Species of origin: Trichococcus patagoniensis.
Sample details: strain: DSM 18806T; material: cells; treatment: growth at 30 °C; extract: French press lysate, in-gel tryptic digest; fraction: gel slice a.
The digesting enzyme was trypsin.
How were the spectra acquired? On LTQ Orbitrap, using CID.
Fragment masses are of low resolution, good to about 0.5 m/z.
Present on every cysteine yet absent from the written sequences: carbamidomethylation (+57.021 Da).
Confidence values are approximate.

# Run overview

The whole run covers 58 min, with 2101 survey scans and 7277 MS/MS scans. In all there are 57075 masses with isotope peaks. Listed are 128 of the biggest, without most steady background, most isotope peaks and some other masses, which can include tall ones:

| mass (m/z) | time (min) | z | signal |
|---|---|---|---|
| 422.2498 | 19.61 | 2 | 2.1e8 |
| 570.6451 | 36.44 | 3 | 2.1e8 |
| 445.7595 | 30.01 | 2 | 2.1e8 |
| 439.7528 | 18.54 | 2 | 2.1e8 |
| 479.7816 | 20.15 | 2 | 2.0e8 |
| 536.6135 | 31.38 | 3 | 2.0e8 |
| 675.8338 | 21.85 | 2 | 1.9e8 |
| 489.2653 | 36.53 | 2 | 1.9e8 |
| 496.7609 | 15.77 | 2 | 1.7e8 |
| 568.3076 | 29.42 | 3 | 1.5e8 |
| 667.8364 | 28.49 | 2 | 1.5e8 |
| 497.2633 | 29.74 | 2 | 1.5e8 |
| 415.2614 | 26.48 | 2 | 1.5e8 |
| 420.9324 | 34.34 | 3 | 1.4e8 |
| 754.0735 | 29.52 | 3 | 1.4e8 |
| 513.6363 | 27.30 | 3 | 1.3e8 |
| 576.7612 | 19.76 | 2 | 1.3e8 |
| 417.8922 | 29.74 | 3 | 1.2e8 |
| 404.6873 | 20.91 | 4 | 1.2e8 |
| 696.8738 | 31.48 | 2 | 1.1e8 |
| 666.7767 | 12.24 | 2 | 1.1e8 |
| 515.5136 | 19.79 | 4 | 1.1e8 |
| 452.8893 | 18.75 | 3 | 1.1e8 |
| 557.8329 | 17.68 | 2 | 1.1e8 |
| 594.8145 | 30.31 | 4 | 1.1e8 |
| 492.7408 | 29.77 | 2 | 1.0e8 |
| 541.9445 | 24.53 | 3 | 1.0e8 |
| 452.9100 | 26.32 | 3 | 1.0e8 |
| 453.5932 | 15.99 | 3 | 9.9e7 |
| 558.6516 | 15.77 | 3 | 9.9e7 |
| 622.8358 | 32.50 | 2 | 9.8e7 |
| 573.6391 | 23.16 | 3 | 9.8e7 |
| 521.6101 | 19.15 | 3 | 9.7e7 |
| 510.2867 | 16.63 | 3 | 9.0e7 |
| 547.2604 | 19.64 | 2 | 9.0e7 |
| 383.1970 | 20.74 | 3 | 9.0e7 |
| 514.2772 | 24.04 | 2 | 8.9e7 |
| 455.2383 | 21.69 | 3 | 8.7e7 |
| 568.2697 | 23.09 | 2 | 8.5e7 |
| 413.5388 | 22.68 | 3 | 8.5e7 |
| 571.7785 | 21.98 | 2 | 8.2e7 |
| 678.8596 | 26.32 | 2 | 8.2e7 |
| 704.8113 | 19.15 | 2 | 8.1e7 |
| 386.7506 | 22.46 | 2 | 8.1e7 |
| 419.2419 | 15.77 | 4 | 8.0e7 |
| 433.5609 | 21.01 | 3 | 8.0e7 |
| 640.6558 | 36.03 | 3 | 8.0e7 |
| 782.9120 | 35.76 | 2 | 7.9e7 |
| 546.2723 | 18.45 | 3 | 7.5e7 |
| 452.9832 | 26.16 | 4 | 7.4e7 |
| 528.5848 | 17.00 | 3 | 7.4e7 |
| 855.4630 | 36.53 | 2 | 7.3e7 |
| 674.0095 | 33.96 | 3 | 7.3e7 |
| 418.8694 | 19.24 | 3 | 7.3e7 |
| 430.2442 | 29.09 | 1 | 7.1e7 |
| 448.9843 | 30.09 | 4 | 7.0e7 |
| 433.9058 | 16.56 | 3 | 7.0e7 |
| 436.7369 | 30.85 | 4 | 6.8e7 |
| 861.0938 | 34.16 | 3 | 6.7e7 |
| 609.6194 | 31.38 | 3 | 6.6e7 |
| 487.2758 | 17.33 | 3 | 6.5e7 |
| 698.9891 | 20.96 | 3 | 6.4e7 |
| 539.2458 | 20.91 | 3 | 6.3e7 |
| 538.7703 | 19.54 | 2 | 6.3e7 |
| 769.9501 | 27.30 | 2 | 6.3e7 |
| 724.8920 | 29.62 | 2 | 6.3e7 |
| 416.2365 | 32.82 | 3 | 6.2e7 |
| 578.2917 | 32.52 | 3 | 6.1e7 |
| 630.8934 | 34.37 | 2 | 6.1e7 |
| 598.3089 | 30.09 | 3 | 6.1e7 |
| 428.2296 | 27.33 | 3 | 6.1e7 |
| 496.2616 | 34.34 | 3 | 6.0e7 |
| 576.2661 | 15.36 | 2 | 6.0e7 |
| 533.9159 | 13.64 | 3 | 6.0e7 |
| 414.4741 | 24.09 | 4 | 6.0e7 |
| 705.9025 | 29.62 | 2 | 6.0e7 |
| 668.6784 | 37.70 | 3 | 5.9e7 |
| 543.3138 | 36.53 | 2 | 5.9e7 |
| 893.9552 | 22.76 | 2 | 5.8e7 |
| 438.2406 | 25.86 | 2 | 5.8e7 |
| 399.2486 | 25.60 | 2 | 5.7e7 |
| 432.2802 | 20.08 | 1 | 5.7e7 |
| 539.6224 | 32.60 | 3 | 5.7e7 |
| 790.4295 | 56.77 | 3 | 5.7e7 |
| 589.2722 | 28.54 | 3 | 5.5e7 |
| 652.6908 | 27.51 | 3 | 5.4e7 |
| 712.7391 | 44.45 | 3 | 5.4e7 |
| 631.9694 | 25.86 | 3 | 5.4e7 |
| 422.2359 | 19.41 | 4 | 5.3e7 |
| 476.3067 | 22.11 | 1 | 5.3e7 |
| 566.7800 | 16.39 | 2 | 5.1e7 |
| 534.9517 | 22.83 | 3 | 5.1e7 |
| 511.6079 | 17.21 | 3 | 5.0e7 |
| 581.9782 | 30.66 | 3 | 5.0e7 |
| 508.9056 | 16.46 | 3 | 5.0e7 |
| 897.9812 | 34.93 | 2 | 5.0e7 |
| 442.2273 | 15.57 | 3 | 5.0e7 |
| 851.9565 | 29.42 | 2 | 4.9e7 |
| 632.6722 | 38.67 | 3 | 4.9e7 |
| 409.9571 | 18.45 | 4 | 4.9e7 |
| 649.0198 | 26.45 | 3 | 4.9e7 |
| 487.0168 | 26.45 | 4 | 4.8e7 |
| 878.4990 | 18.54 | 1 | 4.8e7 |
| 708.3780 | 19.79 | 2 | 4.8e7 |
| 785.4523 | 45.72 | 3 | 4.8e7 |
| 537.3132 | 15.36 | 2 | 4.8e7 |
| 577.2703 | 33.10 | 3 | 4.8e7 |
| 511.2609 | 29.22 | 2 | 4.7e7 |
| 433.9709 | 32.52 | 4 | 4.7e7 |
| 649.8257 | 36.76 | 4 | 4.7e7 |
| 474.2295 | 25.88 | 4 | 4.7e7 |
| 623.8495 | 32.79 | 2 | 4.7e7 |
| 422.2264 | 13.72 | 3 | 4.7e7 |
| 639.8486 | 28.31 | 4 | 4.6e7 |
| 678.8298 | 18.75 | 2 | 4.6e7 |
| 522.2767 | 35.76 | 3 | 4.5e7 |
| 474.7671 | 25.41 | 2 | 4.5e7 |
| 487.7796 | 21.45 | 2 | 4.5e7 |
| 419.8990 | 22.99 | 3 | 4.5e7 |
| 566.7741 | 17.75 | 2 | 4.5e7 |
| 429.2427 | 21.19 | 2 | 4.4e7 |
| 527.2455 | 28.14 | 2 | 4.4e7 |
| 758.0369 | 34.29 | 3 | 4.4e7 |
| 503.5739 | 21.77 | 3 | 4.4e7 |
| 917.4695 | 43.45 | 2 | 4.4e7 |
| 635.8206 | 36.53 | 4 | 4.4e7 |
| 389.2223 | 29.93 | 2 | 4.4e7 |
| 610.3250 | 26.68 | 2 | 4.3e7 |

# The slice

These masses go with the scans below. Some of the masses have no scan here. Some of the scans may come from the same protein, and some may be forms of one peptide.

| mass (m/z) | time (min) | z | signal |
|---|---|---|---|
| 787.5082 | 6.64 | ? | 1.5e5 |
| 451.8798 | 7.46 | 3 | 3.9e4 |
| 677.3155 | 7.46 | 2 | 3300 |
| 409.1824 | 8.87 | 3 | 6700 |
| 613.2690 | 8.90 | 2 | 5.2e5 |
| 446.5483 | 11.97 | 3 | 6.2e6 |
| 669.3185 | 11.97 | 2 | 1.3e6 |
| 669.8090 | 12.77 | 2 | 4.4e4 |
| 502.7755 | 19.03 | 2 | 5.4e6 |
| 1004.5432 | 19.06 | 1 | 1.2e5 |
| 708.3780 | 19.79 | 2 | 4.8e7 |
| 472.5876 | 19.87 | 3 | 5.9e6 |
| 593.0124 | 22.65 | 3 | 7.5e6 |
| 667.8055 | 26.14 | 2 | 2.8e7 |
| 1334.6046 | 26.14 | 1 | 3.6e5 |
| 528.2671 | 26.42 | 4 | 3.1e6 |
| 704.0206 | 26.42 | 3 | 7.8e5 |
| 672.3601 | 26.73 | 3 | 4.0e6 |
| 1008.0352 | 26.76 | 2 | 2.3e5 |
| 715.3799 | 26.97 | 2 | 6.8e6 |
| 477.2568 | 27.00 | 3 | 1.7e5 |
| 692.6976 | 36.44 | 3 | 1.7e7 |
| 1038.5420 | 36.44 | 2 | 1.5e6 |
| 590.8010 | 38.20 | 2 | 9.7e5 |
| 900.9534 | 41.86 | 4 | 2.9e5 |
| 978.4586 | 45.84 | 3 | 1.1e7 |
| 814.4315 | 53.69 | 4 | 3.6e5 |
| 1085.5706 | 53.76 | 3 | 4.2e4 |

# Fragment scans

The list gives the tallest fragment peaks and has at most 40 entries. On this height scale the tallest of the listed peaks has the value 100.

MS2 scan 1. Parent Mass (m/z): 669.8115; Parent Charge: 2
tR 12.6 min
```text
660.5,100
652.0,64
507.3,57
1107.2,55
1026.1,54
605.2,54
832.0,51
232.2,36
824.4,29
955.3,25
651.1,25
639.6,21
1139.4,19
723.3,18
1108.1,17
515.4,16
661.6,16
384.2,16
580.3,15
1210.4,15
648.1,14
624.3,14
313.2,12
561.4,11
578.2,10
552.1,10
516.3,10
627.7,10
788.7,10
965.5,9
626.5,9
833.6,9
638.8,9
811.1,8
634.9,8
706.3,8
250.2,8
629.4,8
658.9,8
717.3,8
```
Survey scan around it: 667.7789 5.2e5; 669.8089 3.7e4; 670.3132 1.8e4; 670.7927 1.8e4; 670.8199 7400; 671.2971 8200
Peak annotations: 232.2 y2 +GR | 507.3 y4 +CN[Deamidated] | 723.3 y6 +TD | 824.4 y7 +T | 955.3 y8 +M | 1026.1 y9 +A | 1139.4 y10 +I | 1210.4 y11 +A | 313.2 b3 +KAI | 384.2 b4 +A | 515.4 b5 +M | 717.3 b7 +TT | 1107.2 b10 +DCN[Deamidated] | 706.3 y6-NH3 | 561.4 y10-H2O^2 | 660.5 parent-H2O^2 | 1108.1 b10 iso1
Hits:
1. KAIAMTTDCN[Deamidated]GR, probability 99%
Protein: Phosphoribosylformylglycinamidine synthase subunit PurL (purL, A0A2T5IIH5)

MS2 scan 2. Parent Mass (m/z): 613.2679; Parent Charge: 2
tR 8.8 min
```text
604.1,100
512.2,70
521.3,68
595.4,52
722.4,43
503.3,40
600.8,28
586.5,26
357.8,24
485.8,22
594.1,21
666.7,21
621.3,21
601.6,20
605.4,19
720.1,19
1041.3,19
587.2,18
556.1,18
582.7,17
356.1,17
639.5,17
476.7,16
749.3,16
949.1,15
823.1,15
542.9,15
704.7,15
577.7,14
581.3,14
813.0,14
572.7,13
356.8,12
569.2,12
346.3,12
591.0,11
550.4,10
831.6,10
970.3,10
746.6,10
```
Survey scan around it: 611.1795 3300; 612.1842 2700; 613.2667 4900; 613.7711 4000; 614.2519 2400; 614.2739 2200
Peak annotations: 346.3 y3 +NGR | 621.3 y5 +DC | 722.4 y6 +T | 970.3 y8 +M[Oxidation]T | 485.8 y8^2 | 1041.3 y9 +A | 521.3 y9^2 | 605.4 b6 | 512.2 y9-H2O^2 | 587.2 b6-H2O | 604.1 parent-H2O^2
Hits:
1. AIAM[Oxidation]TTDCNGR, probability 99%
Protein: Phosphoribosylformylglycinamidine synthase subunit PurL (purL, A0A2T5IIH5)

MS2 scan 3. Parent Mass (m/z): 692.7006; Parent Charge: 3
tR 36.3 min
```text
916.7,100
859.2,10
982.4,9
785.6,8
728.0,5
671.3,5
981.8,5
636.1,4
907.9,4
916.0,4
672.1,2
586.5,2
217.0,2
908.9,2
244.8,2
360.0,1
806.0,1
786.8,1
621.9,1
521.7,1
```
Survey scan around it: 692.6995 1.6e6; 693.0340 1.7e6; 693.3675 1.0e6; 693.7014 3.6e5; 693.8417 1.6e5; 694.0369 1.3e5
Peak annotations: 586.5 y10^2 | 636.1 y11^2 +V | 671.3 y12^2 +A | 728.0 y13^2 +L | 785.6 y14^2 +D | 916.7 y16^2 +DF | 982.4 y17^2 +M | 244.8 b2 +LM | 806.0 b7 | 217.0 a2 | 859.2 b15^2 or y15^2
Hits:
1. LMDFDLAVEKQNQANVLK, probability 99%
Protein: Phosphoribosylformylglycinamidine synthase subunit PurL (purL, A0A2T5IIH5)

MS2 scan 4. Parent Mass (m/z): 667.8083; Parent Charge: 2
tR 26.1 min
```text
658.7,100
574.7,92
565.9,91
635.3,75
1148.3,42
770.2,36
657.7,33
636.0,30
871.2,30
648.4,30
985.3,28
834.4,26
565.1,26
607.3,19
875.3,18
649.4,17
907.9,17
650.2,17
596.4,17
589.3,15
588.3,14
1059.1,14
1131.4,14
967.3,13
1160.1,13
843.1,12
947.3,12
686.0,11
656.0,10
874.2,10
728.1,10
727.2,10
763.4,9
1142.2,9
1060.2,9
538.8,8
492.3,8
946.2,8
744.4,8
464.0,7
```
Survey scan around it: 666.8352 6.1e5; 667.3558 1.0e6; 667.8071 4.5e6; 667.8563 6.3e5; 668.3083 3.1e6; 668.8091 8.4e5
Peak annotations: 492.3 y4 | 770.2 y6 +YD | 871.2 y7 +T | 985.3 y8 +N | 1148.3 y9 +Y | 574.7 y9^2 | 464.0 b4 | 565.1 b5 +T | 728.1 b6 +Y | 843.1 b7 +D | 967.3 y8-H2O | 658.7 parent-H2O^2
Hits:
1. SVYNTYDSMVR, probability 99%
Protein: Phosphoribosylformylglycinamidine synthase subunit PurL (purL, A0A2T5IIH5)

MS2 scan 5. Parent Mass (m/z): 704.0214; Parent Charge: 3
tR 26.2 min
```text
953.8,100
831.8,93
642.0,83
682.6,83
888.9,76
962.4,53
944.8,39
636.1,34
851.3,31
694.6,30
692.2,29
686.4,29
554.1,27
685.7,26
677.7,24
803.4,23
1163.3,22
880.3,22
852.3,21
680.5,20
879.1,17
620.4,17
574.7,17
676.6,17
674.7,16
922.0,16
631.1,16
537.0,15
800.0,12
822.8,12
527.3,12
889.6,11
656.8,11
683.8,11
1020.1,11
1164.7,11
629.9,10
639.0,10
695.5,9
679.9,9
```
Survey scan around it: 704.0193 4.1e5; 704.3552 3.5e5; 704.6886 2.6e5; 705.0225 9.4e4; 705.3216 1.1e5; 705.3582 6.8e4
Peak annotations: 574.7 y10^2 | 639.0 y11^2 +Q | 803.4 y14^2 +SEL | 831.8 y15^2 +G | 888.9 y16^2 +N | 642.0 y17^3 +F | 1020.1 y18^2 +D | 680.5 y18^3 | 953.8 b17^2 or y17-H2O^2 | 962.4 b9 or y17^2
Hits:
1. ADFNGSELQKM[Oxidation]ELGKIEGK, probability 99%
Protein: Phosphoribosylformylglycinamidine synthase subunit PurL (purL, A0A2T5IIH5)

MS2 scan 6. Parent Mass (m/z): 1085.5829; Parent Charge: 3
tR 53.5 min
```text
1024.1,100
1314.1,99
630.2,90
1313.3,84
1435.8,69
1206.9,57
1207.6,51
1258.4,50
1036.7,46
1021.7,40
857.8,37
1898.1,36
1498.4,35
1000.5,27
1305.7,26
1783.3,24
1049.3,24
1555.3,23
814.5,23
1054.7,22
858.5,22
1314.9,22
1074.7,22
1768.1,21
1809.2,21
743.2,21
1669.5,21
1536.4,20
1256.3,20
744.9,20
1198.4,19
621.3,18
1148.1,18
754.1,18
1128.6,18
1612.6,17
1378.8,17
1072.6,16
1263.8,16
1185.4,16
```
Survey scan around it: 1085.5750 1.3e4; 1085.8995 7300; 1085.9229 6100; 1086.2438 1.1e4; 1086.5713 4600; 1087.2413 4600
Peak annotations: 630.2 y5 | 743.2 y6 +I | 814.5 y7 +A | 1072.6 y9 +EE | 1258.4 y10 +W | 857.8 y14^2 | 1206.9 y20^2 | 1263.8 y21^2 +I | 1314.1 y22^2 +T | 1378.8 y23^2 +E | 1435.8 y24^2 +N | 1000.5 y25^3 +E | 1024.1 y26^3 +A | 1768.1 b16 | 1313.3 b23^2 | 1498.4 b26^2 +PCL | 1555.3 b27^2 +L | 1305.7 y22-NH3^2 or y22-H2O^2
Hits:
1. IAAENETINLDVKEVQTKWEEAIPCLLK, probability 99%
Protein: Phosphoribosylformylglycinamidine synthase subunit PurL (purL, A0A2T5IIH5)

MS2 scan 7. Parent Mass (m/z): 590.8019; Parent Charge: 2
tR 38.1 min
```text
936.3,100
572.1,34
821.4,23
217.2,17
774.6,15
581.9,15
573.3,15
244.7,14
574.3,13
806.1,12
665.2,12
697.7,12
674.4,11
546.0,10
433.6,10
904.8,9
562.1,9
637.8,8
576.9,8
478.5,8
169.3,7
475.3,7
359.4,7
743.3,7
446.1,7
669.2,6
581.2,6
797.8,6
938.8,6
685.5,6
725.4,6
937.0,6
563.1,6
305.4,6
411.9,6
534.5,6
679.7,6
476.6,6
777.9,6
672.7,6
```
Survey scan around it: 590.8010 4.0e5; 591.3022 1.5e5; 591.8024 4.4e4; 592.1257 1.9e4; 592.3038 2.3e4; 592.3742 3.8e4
Peak annotations: 446.1 y4 | 674.4 y6 +DL | 821.4 y7 +F | 936.3 y8 +D | 244.7 b2 +LM | 806.1 b7 | 217.2 a2 | 581.9 parent-H2O^2
Hits:
1. LMDFDLAVEK, probability 99%
Protein: Phosphoribosylformylglycinamidine synthase subunit PurL (purL, A0A2T5IIH5)

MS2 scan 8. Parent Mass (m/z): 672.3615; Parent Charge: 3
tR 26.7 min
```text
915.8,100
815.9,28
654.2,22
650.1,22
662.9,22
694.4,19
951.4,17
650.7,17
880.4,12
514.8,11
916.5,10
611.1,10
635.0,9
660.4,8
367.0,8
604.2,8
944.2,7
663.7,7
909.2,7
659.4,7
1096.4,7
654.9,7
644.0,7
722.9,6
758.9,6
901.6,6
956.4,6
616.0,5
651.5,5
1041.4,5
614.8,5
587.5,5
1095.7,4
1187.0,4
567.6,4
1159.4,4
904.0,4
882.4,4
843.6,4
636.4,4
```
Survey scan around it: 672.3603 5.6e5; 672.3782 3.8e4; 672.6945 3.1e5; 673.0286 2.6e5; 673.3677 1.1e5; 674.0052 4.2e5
Relative to scan 6, this peptide measures about 1239.66 Da lighter. Shifted by that mass, divided by the ion's charge: that scan's y21^2 to 644.0 (y11^2 here), y22^2 to 694.4 (y12^2 here), y23^2 to 758.9 (y13^2 here), y24^2 to 815.9 (y14^2 here).
Peak annotations: 604.2 y5 | 644.0 y11^2 | 694.4 y12^2 +T | 758.9 y13^2 +E | 815.9 y14^2 +N | 880.4 y15^2 +E | 915.8 y16^2 +A | 951.4 y17^2 +A | 956.4 b9 | 611.1 y16^3 or b6-NH3 | 635.0 y17^3 or y11-H2O^2
Hits:
1. IAAENETINLDVKEVQTK, probability 99%
Protein: Phosphoribosylformylglycinamidine synthase subunit PurL (purL, A0A2T5IIH5)

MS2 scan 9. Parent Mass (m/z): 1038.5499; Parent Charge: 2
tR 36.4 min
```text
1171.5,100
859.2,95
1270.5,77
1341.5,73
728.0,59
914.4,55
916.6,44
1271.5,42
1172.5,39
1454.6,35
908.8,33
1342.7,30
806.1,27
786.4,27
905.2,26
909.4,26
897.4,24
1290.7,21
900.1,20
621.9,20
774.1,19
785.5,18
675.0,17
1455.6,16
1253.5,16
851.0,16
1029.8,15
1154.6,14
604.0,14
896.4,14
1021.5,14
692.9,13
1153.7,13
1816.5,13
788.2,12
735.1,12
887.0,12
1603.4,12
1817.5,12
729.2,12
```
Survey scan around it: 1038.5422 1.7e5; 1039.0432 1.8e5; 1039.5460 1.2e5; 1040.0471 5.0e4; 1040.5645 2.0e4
The same neutral mass as scan 3, at another charge and at about the same time. The peaks in common include that scan's b7, y13^2, y14^2 and y16^2.
Peak annotations: 786.4 y7 | 914.4 y8 +Q | 1171.5 y10 +EK | 1270.5 y11 +V | 1341.5 y12 +A | 1454.6 y13 +L | 728.0 y13^2 | 785.5 y14^2 +D | 916.6 y16^2 +DF | 621.9 b5 | 735.1 b6 +L | 806.1 b7 +A | 905.2 b8 +V | 1603.4 b14 | 1816.5 b16 +NV | 908.8 b16^2 | 896.4 y8-H2O | 897.4 y8-NH3 | 1253.5 y11-NH3 | 604.0 b5-H2O | 788.2 b7-H2O | 859.2 y15^2 or b15^2 | 1172.5 y10 iso1 | 1271.5 y11 iso1 | 1342.7 y12 iso1 | 1455.6 y13 iso1 | 1817.5 b16 iso1
Hits:
1. LMDFDLAVEKQNQANVLK, probability 99%
Protein: Phosphoribosylformylglycinamidine synthase subunit PurL (purL, A0A2T5IIH5)

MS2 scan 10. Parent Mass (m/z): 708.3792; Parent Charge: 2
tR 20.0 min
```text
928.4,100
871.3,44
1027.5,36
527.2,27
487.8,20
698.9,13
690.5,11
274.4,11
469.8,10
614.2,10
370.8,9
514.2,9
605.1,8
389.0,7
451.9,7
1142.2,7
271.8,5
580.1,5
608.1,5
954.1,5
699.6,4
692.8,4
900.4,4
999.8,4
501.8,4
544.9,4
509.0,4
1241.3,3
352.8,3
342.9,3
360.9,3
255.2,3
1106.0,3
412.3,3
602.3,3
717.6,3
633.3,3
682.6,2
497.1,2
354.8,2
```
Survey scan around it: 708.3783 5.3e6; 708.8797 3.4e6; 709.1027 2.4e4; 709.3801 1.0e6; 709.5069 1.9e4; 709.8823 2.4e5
Peak annotations: 274.4 y2 +VR | 871.3 y9 | 928.4 y10 +G | 1027.5 y11 +V | 514.2 y11^2 | 389.0 b4 | 527.2 b6-H2O | 614.2 y13^2 or a7
Hits:
1. TSTVVGPGSDAAVVR, probability 99%
Protein: Phosphoribosylformylglycinamidine synthase subunit PurL (purL, A0A2T5IIH5)

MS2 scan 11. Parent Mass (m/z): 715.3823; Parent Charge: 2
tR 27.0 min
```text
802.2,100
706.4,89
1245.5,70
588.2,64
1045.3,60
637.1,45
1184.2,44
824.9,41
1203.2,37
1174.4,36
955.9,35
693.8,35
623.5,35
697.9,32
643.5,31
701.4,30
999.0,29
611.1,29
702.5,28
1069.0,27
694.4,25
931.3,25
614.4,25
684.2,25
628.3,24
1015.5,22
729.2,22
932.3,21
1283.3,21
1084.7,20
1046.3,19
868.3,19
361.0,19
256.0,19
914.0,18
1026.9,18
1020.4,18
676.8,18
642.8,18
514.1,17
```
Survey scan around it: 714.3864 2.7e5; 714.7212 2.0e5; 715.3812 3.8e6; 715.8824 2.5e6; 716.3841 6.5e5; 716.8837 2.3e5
Peak annotations: 361.0 y3 +DVK | 588.2 y5 +NL | 701.4 y6 +I | 802.2 y7 +T | 931.3 y8 +E | 1045.3 y9 +N | 1174.4 y10 +E | 1245.5 y11 +A | 623.5 y11^2 | 256.0 b3 +IAA | 628.3 b6 +ENE | 729.2 b7 +T | 1184.2 b11 | 1283.3 b12 +V | 684.2 y6-NH3 | 514.1 y9-H2O^2 | 614.4 y11-H2O^2 | 611.1 b6-NH3 | 706.4 parent-H2O^2 | 1046.3 y9 iso1
Hits:
1. IAAENETINLDVK, probability 99%
Protein: Phosphoribosylformylglycinamidine synthase subunit PurL (purL, A0A2T5IIH5)

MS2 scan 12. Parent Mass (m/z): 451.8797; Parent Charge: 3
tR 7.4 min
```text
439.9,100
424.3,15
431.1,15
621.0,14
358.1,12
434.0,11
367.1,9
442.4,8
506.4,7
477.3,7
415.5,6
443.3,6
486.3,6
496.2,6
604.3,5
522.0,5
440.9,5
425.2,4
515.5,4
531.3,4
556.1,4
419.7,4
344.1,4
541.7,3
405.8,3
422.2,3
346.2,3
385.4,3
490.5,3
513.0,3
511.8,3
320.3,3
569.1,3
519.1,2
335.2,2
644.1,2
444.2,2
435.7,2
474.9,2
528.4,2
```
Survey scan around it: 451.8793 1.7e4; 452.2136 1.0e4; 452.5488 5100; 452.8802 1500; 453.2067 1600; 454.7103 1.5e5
Peak annotations: 346.2 y3 +NGR | 621.0 y5 +DC | 531.3 b5 | 358.1 b7-H2O^2 | 367.1 b7^2 or b4-NH3
Hits:
1. KAIAM[Oxidation]TTDCNGR, probability 90%
Protein: Phosphoribosylformylglycinamidine synthase subunit PurL (purL, A0A2T5IIH5)

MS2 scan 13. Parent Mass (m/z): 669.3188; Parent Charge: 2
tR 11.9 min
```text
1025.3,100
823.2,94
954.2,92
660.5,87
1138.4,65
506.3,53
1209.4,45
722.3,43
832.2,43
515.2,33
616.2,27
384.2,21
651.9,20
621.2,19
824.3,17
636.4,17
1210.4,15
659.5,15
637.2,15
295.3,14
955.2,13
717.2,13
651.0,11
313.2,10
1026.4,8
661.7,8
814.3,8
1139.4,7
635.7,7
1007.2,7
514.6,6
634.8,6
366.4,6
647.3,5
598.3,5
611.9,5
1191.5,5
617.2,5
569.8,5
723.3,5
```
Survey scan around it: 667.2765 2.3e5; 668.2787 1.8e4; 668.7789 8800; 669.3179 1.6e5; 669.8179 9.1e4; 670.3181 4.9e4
Relative to scan 1, this peptide measures about 0.99 Da lighter. Recurring here: scan 1's b3, b4, b5 and b7.
Peak annotations: 506.3 y4 | 621.2 y5 +D | 722.3 y6 +T | 823.2 y7 +T | 954.2 y8 +M | 1025.3 y9 +A | 1138.4 y10 +I | 569.8 y10^2 | 1209.4 y11 +A | 313.2 b3 +KAI | 384.2 b4 +A | 515.2 b5 +M | 616.2 b6 +T | 717.2 b7 +T | 832.2 b8 +D | 1007.2 y9-H2O | 1191.5 y11-H2O | 295.3 b3-H2O | 366.4 b4-H2O | 598.3 b6-H2O | 814.3 b8-H2O | 660.5 parent-H2O^2 | 617.2 b6 iso1 | 723.3 y6 iso1 | 824.3 y7 iso1 | 955.2 y8 iso1 | 1026.4 y9 iso1 | 1139.4 y10 iso1 | 1210.4 y11 iso1
Hits:
1. KAIAMTTDCNGR, probability 99%
Protein: Phosphoribosylformylglycinamidine synthase subunit PurL (purL, A0A2T5IIH5)

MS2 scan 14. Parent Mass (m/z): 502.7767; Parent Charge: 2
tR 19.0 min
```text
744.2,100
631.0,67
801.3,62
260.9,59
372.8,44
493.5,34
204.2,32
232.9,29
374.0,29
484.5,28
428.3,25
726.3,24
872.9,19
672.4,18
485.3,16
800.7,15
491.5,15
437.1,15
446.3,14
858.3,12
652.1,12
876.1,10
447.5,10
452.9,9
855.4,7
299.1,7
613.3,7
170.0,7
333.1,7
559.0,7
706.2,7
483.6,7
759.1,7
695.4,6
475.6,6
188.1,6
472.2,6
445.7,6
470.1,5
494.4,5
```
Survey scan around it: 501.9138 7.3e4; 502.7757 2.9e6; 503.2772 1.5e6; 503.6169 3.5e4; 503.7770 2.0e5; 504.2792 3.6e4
Peak annotations: 204.2 y2 +GK | 333.1 y3 +E | 446.3 y4 +I | 631.0 y6 +GK | 744.2 y7 +L | 372.8 y7^2 | 437.1 y8^2 +E | 260.9 b2 +ME | 559.0 b5 +LGK | 672.4 b6 +I | 801.3 b7 +E | 858.3 b8 +G | 613.3 y6-H2O | 726.3 y7-H2O | 855.4 y8-H2O | 232.9 a2 | 428.3 y8-H2O^2 or y4-H2O | 493.5 parent-H2O^2
Hits:
1. MELGKIEGK, probability 99%
Protein: Phosphoribosylformylglycinamidine synthase subunit PurL (purL, A0A2T5IIH5)

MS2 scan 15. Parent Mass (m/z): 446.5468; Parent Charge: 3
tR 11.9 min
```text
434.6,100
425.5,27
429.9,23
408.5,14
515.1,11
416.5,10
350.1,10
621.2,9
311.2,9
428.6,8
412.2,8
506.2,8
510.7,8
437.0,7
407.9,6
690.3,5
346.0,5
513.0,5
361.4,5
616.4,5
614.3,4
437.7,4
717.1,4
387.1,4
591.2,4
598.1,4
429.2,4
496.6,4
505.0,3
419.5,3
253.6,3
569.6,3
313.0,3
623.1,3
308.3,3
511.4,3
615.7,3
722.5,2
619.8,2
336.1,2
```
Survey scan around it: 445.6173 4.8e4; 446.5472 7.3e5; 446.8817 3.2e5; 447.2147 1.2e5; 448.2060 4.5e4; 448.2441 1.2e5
Same neutral mass as scan 13, at another charge and at about the same time. Recurring here: scan 13's b3, b5, b6, y4, y5 and y10^2.
Peak annotations: 346.0 y3 +NGR | 506.2 y4 +C | 621.2 y5 +D | 311.2 y5^2 | 412.2 y7^2 +TT | 569.6 y10^2 +IAM | 313.0 b3 +KAI | 515.1 b5 +AM | 616.4 b6 +T | 416.5 b8^2 +TD | 350.1 b7-H2O^2
Hits:
1. KAIAMTTDCNGR, probability 99%
Protein: Phosphoribosylformylglycinamidine synthase subunit PurL (purL, A0A2T5IIH5)

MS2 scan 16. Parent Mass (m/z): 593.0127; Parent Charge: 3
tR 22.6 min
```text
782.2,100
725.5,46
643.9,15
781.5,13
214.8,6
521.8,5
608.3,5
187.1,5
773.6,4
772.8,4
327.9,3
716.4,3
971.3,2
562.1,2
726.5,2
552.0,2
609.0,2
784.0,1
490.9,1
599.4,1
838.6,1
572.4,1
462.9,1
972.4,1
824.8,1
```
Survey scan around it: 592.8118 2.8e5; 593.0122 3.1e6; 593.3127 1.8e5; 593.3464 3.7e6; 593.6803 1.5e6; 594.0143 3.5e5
Peak annotations: 608.3 y10^2 | 643.9 y11^2 +A | 782.2 y13^2 +M[Oxidation]E | 214.8 b2 +TL | 562.1 b5 +M[Oxidation]EA | 772.8 y13-H2O^2 | 187.1 a2
Hits:
1. TLM[Oxidation]EAIQRLVTVMKK, probability 80%
Protein: cysteine-S-conjugate beta-lyase (C8U37_103135, A0A2T5IPN8), if the peptide is right

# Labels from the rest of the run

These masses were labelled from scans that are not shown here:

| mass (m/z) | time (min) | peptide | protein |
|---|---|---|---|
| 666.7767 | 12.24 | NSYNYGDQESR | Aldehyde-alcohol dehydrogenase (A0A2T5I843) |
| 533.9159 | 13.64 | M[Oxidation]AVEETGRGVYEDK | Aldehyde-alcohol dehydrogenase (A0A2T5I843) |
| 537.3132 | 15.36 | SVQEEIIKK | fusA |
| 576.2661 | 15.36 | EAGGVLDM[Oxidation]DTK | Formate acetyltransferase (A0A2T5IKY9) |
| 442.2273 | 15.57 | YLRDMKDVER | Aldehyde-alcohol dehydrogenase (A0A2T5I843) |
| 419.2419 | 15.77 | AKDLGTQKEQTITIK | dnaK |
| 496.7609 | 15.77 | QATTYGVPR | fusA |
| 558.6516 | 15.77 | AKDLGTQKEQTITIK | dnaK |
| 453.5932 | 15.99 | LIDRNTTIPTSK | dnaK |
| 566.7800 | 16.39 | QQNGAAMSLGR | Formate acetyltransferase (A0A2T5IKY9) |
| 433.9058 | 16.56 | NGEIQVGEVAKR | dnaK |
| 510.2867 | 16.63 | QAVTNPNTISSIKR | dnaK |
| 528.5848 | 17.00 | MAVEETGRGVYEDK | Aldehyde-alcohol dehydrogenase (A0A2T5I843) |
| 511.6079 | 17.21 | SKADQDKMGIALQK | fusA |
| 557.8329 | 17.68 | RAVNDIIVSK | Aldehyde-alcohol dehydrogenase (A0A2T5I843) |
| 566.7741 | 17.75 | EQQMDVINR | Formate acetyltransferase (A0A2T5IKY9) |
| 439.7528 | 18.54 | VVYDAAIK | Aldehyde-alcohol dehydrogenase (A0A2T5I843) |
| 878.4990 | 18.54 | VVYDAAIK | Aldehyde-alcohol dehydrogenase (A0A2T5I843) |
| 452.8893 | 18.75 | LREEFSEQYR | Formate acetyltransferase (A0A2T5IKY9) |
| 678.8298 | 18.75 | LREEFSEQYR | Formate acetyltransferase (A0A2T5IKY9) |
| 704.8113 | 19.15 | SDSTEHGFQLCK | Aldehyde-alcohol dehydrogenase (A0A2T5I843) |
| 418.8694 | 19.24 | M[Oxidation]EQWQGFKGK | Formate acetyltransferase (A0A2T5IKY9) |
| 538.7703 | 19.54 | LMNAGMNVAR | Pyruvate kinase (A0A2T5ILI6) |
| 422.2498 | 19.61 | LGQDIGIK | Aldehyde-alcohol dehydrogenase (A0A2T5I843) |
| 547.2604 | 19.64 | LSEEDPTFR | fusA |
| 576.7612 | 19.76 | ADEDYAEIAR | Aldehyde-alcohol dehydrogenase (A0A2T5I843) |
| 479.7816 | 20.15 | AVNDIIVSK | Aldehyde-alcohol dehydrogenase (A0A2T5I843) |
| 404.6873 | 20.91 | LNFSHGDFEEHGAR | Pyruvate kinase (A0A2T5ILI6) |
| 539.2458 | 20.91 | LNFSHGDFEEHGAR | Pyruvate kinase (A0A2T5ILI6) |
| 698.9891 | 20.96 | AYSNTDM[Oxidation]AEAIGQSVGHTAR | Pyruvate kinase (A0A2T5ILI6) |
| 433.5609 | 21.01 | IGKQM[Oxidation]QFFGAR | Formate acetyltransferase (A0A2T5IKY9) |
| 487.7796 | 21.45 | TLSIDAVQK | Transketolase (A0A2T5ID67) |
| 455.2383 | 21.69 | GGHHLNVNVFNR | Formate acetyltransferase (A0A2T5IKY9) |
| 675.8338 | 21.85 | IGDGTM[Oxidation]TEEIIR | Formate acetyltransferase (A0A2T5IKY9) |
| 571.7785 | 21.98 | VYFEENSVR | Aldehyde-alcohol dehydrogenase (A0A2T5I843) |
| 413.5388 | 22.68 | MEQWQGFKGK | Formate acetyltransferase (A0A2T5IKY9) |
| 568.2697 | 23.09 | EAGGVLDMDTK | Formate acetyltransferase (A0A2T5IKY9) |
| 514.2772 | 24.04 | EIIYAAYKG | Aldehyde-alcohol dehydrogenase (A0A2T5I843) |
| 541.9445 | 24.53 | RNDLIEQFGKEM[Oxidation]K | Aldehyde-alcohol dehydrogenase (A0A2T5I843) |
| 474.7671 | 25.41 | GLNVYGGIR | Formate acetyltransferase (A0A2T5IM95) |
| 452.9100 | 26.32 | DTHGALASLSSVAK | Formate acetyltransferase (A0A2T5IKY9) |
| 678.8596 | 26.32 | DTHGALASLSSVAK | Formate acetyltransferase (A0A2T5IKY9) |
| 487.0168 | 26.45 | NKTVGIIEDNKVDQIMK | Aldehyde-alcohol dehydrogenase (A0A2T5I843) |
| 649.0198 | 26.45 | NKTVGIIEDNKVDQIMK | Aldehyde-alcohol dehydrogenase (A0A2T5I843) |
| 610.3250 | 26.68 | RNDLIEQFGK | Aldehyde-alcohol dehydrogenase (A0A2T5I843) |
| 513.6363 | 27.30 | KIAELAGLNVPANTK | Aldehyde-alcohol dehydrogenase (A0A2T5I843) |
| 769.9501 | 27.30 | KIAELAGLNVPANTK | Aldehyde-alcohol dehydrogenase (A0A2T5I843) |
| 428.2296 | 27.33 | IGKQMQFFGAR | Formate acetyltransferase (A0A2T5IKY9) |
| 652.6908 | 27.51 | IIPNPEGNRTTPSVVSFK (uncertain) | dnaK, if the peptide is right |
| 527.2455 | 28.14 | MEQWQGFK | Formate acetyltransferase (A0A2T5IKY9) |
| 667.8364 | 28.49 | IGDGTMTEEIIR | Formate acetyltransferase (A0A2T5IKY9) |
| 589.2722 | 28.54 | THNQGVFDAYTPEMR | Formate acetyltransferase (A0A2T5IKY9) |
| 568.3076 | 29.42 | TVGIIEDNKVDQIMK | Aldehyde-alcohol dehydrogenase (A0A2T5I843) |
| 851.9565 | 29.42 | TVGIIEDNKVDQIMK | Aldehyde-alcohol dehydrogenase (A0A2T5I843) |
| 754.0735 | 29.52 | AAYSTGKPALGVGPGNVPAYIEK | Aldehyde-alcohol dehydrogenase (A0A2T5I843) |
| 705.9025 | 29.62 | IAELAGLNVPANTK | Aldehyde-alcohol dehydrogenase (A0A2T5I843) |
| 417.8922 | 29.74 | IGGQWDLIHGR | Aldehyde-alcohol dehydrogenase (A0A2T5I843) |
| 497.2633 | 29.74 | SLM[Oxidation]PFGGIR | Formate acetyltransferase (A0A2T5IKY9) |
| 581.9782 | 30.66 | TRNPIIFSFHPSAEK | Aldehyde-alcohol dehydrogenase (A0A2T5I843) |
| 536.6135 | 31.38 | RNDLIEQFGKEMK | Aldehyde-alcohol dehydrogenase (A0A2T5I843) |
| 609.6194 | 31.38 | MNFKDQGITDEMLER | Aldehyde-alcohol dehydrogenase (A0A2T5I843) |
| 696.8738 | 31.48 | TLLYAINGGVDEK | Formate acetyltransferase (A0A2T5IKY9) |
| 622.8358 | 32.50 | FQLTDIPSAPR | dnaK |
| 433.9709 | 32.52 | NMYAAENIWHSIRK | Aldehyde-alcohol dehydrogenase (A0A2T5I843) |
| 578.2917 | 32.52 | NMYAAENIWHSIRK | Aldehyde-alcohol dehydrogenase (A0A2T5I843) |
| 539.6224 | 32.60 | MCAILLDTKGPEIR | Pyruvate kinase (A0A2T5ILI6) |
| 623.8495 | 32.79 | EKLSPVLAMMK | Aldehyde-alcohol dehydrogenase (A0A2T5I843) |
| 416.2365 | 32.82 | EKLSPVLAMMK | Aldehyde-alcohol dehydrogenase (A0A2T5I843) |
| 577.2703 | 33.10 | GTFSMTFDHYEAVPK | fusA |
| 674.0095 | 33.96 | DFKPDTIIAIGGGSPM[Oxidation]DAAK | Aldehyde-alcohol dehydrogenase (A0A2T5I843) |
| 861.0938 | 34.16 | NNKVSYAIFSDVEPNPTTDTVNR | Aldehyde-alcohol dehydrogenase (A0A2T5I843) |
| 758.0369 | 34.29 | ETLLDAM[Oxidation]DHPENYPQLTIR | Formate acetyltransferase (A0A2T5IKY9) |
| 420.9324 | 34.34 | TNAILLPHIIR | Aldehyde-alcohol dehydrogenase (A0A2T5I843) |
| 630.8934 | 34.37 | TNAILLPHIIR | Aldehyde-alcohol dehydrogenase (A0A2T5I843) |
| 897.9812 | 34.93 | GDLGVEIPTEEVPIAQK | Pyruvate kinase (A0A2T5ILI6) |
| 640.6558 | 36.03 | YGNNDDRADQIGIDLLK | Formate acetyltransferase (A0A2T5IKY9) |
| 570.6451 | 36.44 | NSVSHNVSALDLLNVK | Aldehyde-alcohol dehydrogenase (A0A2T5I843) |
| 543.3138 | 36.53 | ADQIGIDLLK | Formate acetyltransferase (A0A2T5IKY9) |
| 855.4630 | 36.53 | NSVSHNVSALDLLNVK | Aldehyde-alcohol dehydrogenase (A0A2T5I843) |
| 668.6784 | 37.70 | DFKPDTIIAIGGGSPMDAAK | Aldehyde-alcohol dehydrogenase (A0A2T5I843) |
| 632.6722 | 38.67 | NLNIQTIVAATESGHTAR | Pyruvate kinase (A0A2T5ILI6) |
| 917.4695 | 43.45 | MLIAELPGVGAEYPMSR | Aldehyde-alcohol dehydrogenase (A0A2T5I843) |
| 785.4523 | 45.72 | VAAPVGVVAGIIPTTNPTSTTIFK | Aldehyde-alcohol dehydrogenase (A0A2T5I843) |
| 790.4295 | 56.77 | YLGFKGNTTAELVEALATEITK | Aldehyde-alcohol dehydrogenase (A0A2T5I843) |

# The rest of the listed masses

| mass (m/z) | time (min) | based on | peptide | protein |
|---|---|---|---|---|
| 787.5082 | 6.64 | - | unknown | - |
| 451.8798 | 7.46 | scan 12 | KAIAM[Oxidation]TTDCNGR | purL |
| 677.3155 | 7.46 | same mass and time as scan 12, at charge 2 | KAIAM[Oxidation]TTDCNGR | purL |
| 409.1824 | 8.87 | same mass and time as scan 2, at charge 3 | AIAM[Oxidation]TTDCNGR | purL |
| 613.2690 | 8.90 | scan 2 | AIAM[Oxidation]TTDCNGR | purL |
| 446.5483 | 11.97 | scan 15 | KAIAMTTDCNGR | purL |
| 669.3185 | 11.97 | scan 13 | KAIAMTTDCNGR | purL |
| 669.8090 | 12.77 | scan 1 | KAIAMTTDCN[Deamidated]GR | purL |
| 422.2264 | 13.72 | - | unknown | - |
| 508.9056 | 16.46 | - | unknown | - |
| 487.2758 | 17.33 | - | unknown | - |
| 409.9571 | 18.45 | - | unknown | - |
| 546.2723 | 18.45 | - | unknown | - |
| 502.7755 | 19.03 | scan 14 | MELGKIEGK | purL |
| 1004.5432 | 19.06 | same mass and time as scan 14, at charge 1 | MELGKIEGK | purL |
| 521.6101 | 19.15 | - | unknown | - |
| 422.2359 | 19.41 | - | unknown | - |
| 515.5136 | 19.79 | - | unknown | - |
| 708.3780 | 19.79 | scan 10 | TSTVVGPGSDAAVVR | purL |
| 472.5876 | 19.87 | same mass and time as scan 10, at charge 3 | TSTVVGPGSDAAVVR | purL |
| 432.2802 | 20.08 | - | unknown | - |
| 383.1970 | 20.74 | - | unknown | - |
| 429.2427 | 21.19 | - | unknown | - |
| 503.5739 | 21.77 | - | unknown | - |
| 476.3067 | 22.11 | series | probably a PEG-type polymer or detergent, one of a series 44.026 Da apart in neutral mass | - |
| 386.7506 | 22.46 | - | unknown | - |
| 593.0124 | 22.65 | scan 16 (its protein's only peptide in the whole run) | TLM[Oxidation]EAIQRLVTVMKK (uncertain) | cysteine-S-conjugate beta-lyase (A0A2T5IPN8), if the peptide is right (rests on one peptide) |
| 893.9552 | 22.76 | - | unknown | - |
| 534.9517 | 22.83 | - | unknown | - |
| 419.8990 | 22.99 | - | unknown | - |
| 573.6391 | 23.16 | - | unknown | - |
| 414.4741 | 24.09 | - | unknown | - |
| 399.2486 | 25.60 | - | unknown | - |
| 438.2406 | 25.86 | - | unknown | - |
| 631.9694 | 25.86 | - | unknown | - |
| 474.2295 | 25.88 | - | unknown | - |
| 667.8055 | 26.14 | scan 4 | SVYNTYDSMVR | purL |
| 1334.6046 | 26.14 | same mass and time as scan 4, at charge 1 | SVYNTYDSMVR | purL |
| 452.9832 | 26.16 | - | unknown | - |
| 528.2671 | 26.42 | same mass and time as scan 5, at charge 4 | ADFNGSELQKM[Oxidation]ELGKIEGK | purL |
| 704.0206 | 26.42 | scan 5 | ADFNGSELQKM[Oxidation]ELGKIEGK | purL |
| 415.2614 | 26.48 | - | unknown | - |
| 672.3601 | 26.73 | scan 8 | IAAENETINLDVKEVQTK | purL |
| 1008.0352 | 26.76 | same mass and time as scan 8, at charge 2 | IAAENETINLDVKEVQTK | purL |
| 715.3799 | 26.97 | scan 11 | IAAENETINLDVK | purL |
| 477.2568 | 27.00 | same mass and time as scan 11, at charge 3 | IAAENETINLDVK | purL |
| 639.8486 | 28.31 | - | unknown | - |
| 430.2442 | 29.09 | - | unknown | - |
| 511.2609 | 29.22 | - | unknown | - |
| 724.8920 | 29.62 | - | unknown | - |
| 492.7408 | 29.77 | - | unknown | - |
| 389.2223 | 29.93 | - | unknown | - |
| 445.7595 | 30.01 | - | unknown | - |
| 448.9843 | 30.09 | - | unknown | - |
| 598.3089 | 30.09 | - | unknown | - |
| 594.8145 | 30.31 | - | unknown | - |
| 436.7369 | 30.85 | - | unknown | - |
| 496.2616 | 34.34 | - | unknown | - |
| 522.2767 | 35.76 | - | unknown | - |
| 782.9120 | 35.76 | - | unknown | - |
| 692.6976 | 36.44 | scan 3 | LMDFDLAVEKQNQANVLK | purL |
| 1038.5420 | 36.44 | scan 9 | LMDFDLAVEKQNQANVLK | purL |
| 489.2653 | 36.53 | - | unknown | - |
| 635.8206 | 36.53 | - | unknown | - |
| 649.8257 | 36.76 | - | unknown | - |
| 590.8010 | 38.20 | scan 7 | LMDFDLAVEK | purL |
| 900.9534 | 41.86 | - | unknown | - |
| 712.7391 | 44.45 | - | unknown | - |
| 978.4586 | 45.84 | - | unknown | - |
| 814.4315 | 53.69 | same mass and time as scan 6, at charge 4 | IAAENETINLDVKEVQTKWEEAIPCLLK | purL |
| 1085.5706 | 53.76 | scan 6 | IAAENETINLDVKEVQTKWEEAIPCLLK | purL |

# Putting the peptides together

- Scans 1, 2, 3, 4, 5, 6, 7, 8, 9, 10, 11, 12, 13, 14 and 15: 11 peptides of Phosphoribosylformylglycinamidine synthase subunit PurL (purL, A0A2T5IIH5). These scans cover residues 427-452, 458-469, 590-626 and 712-739 of its 742 residues.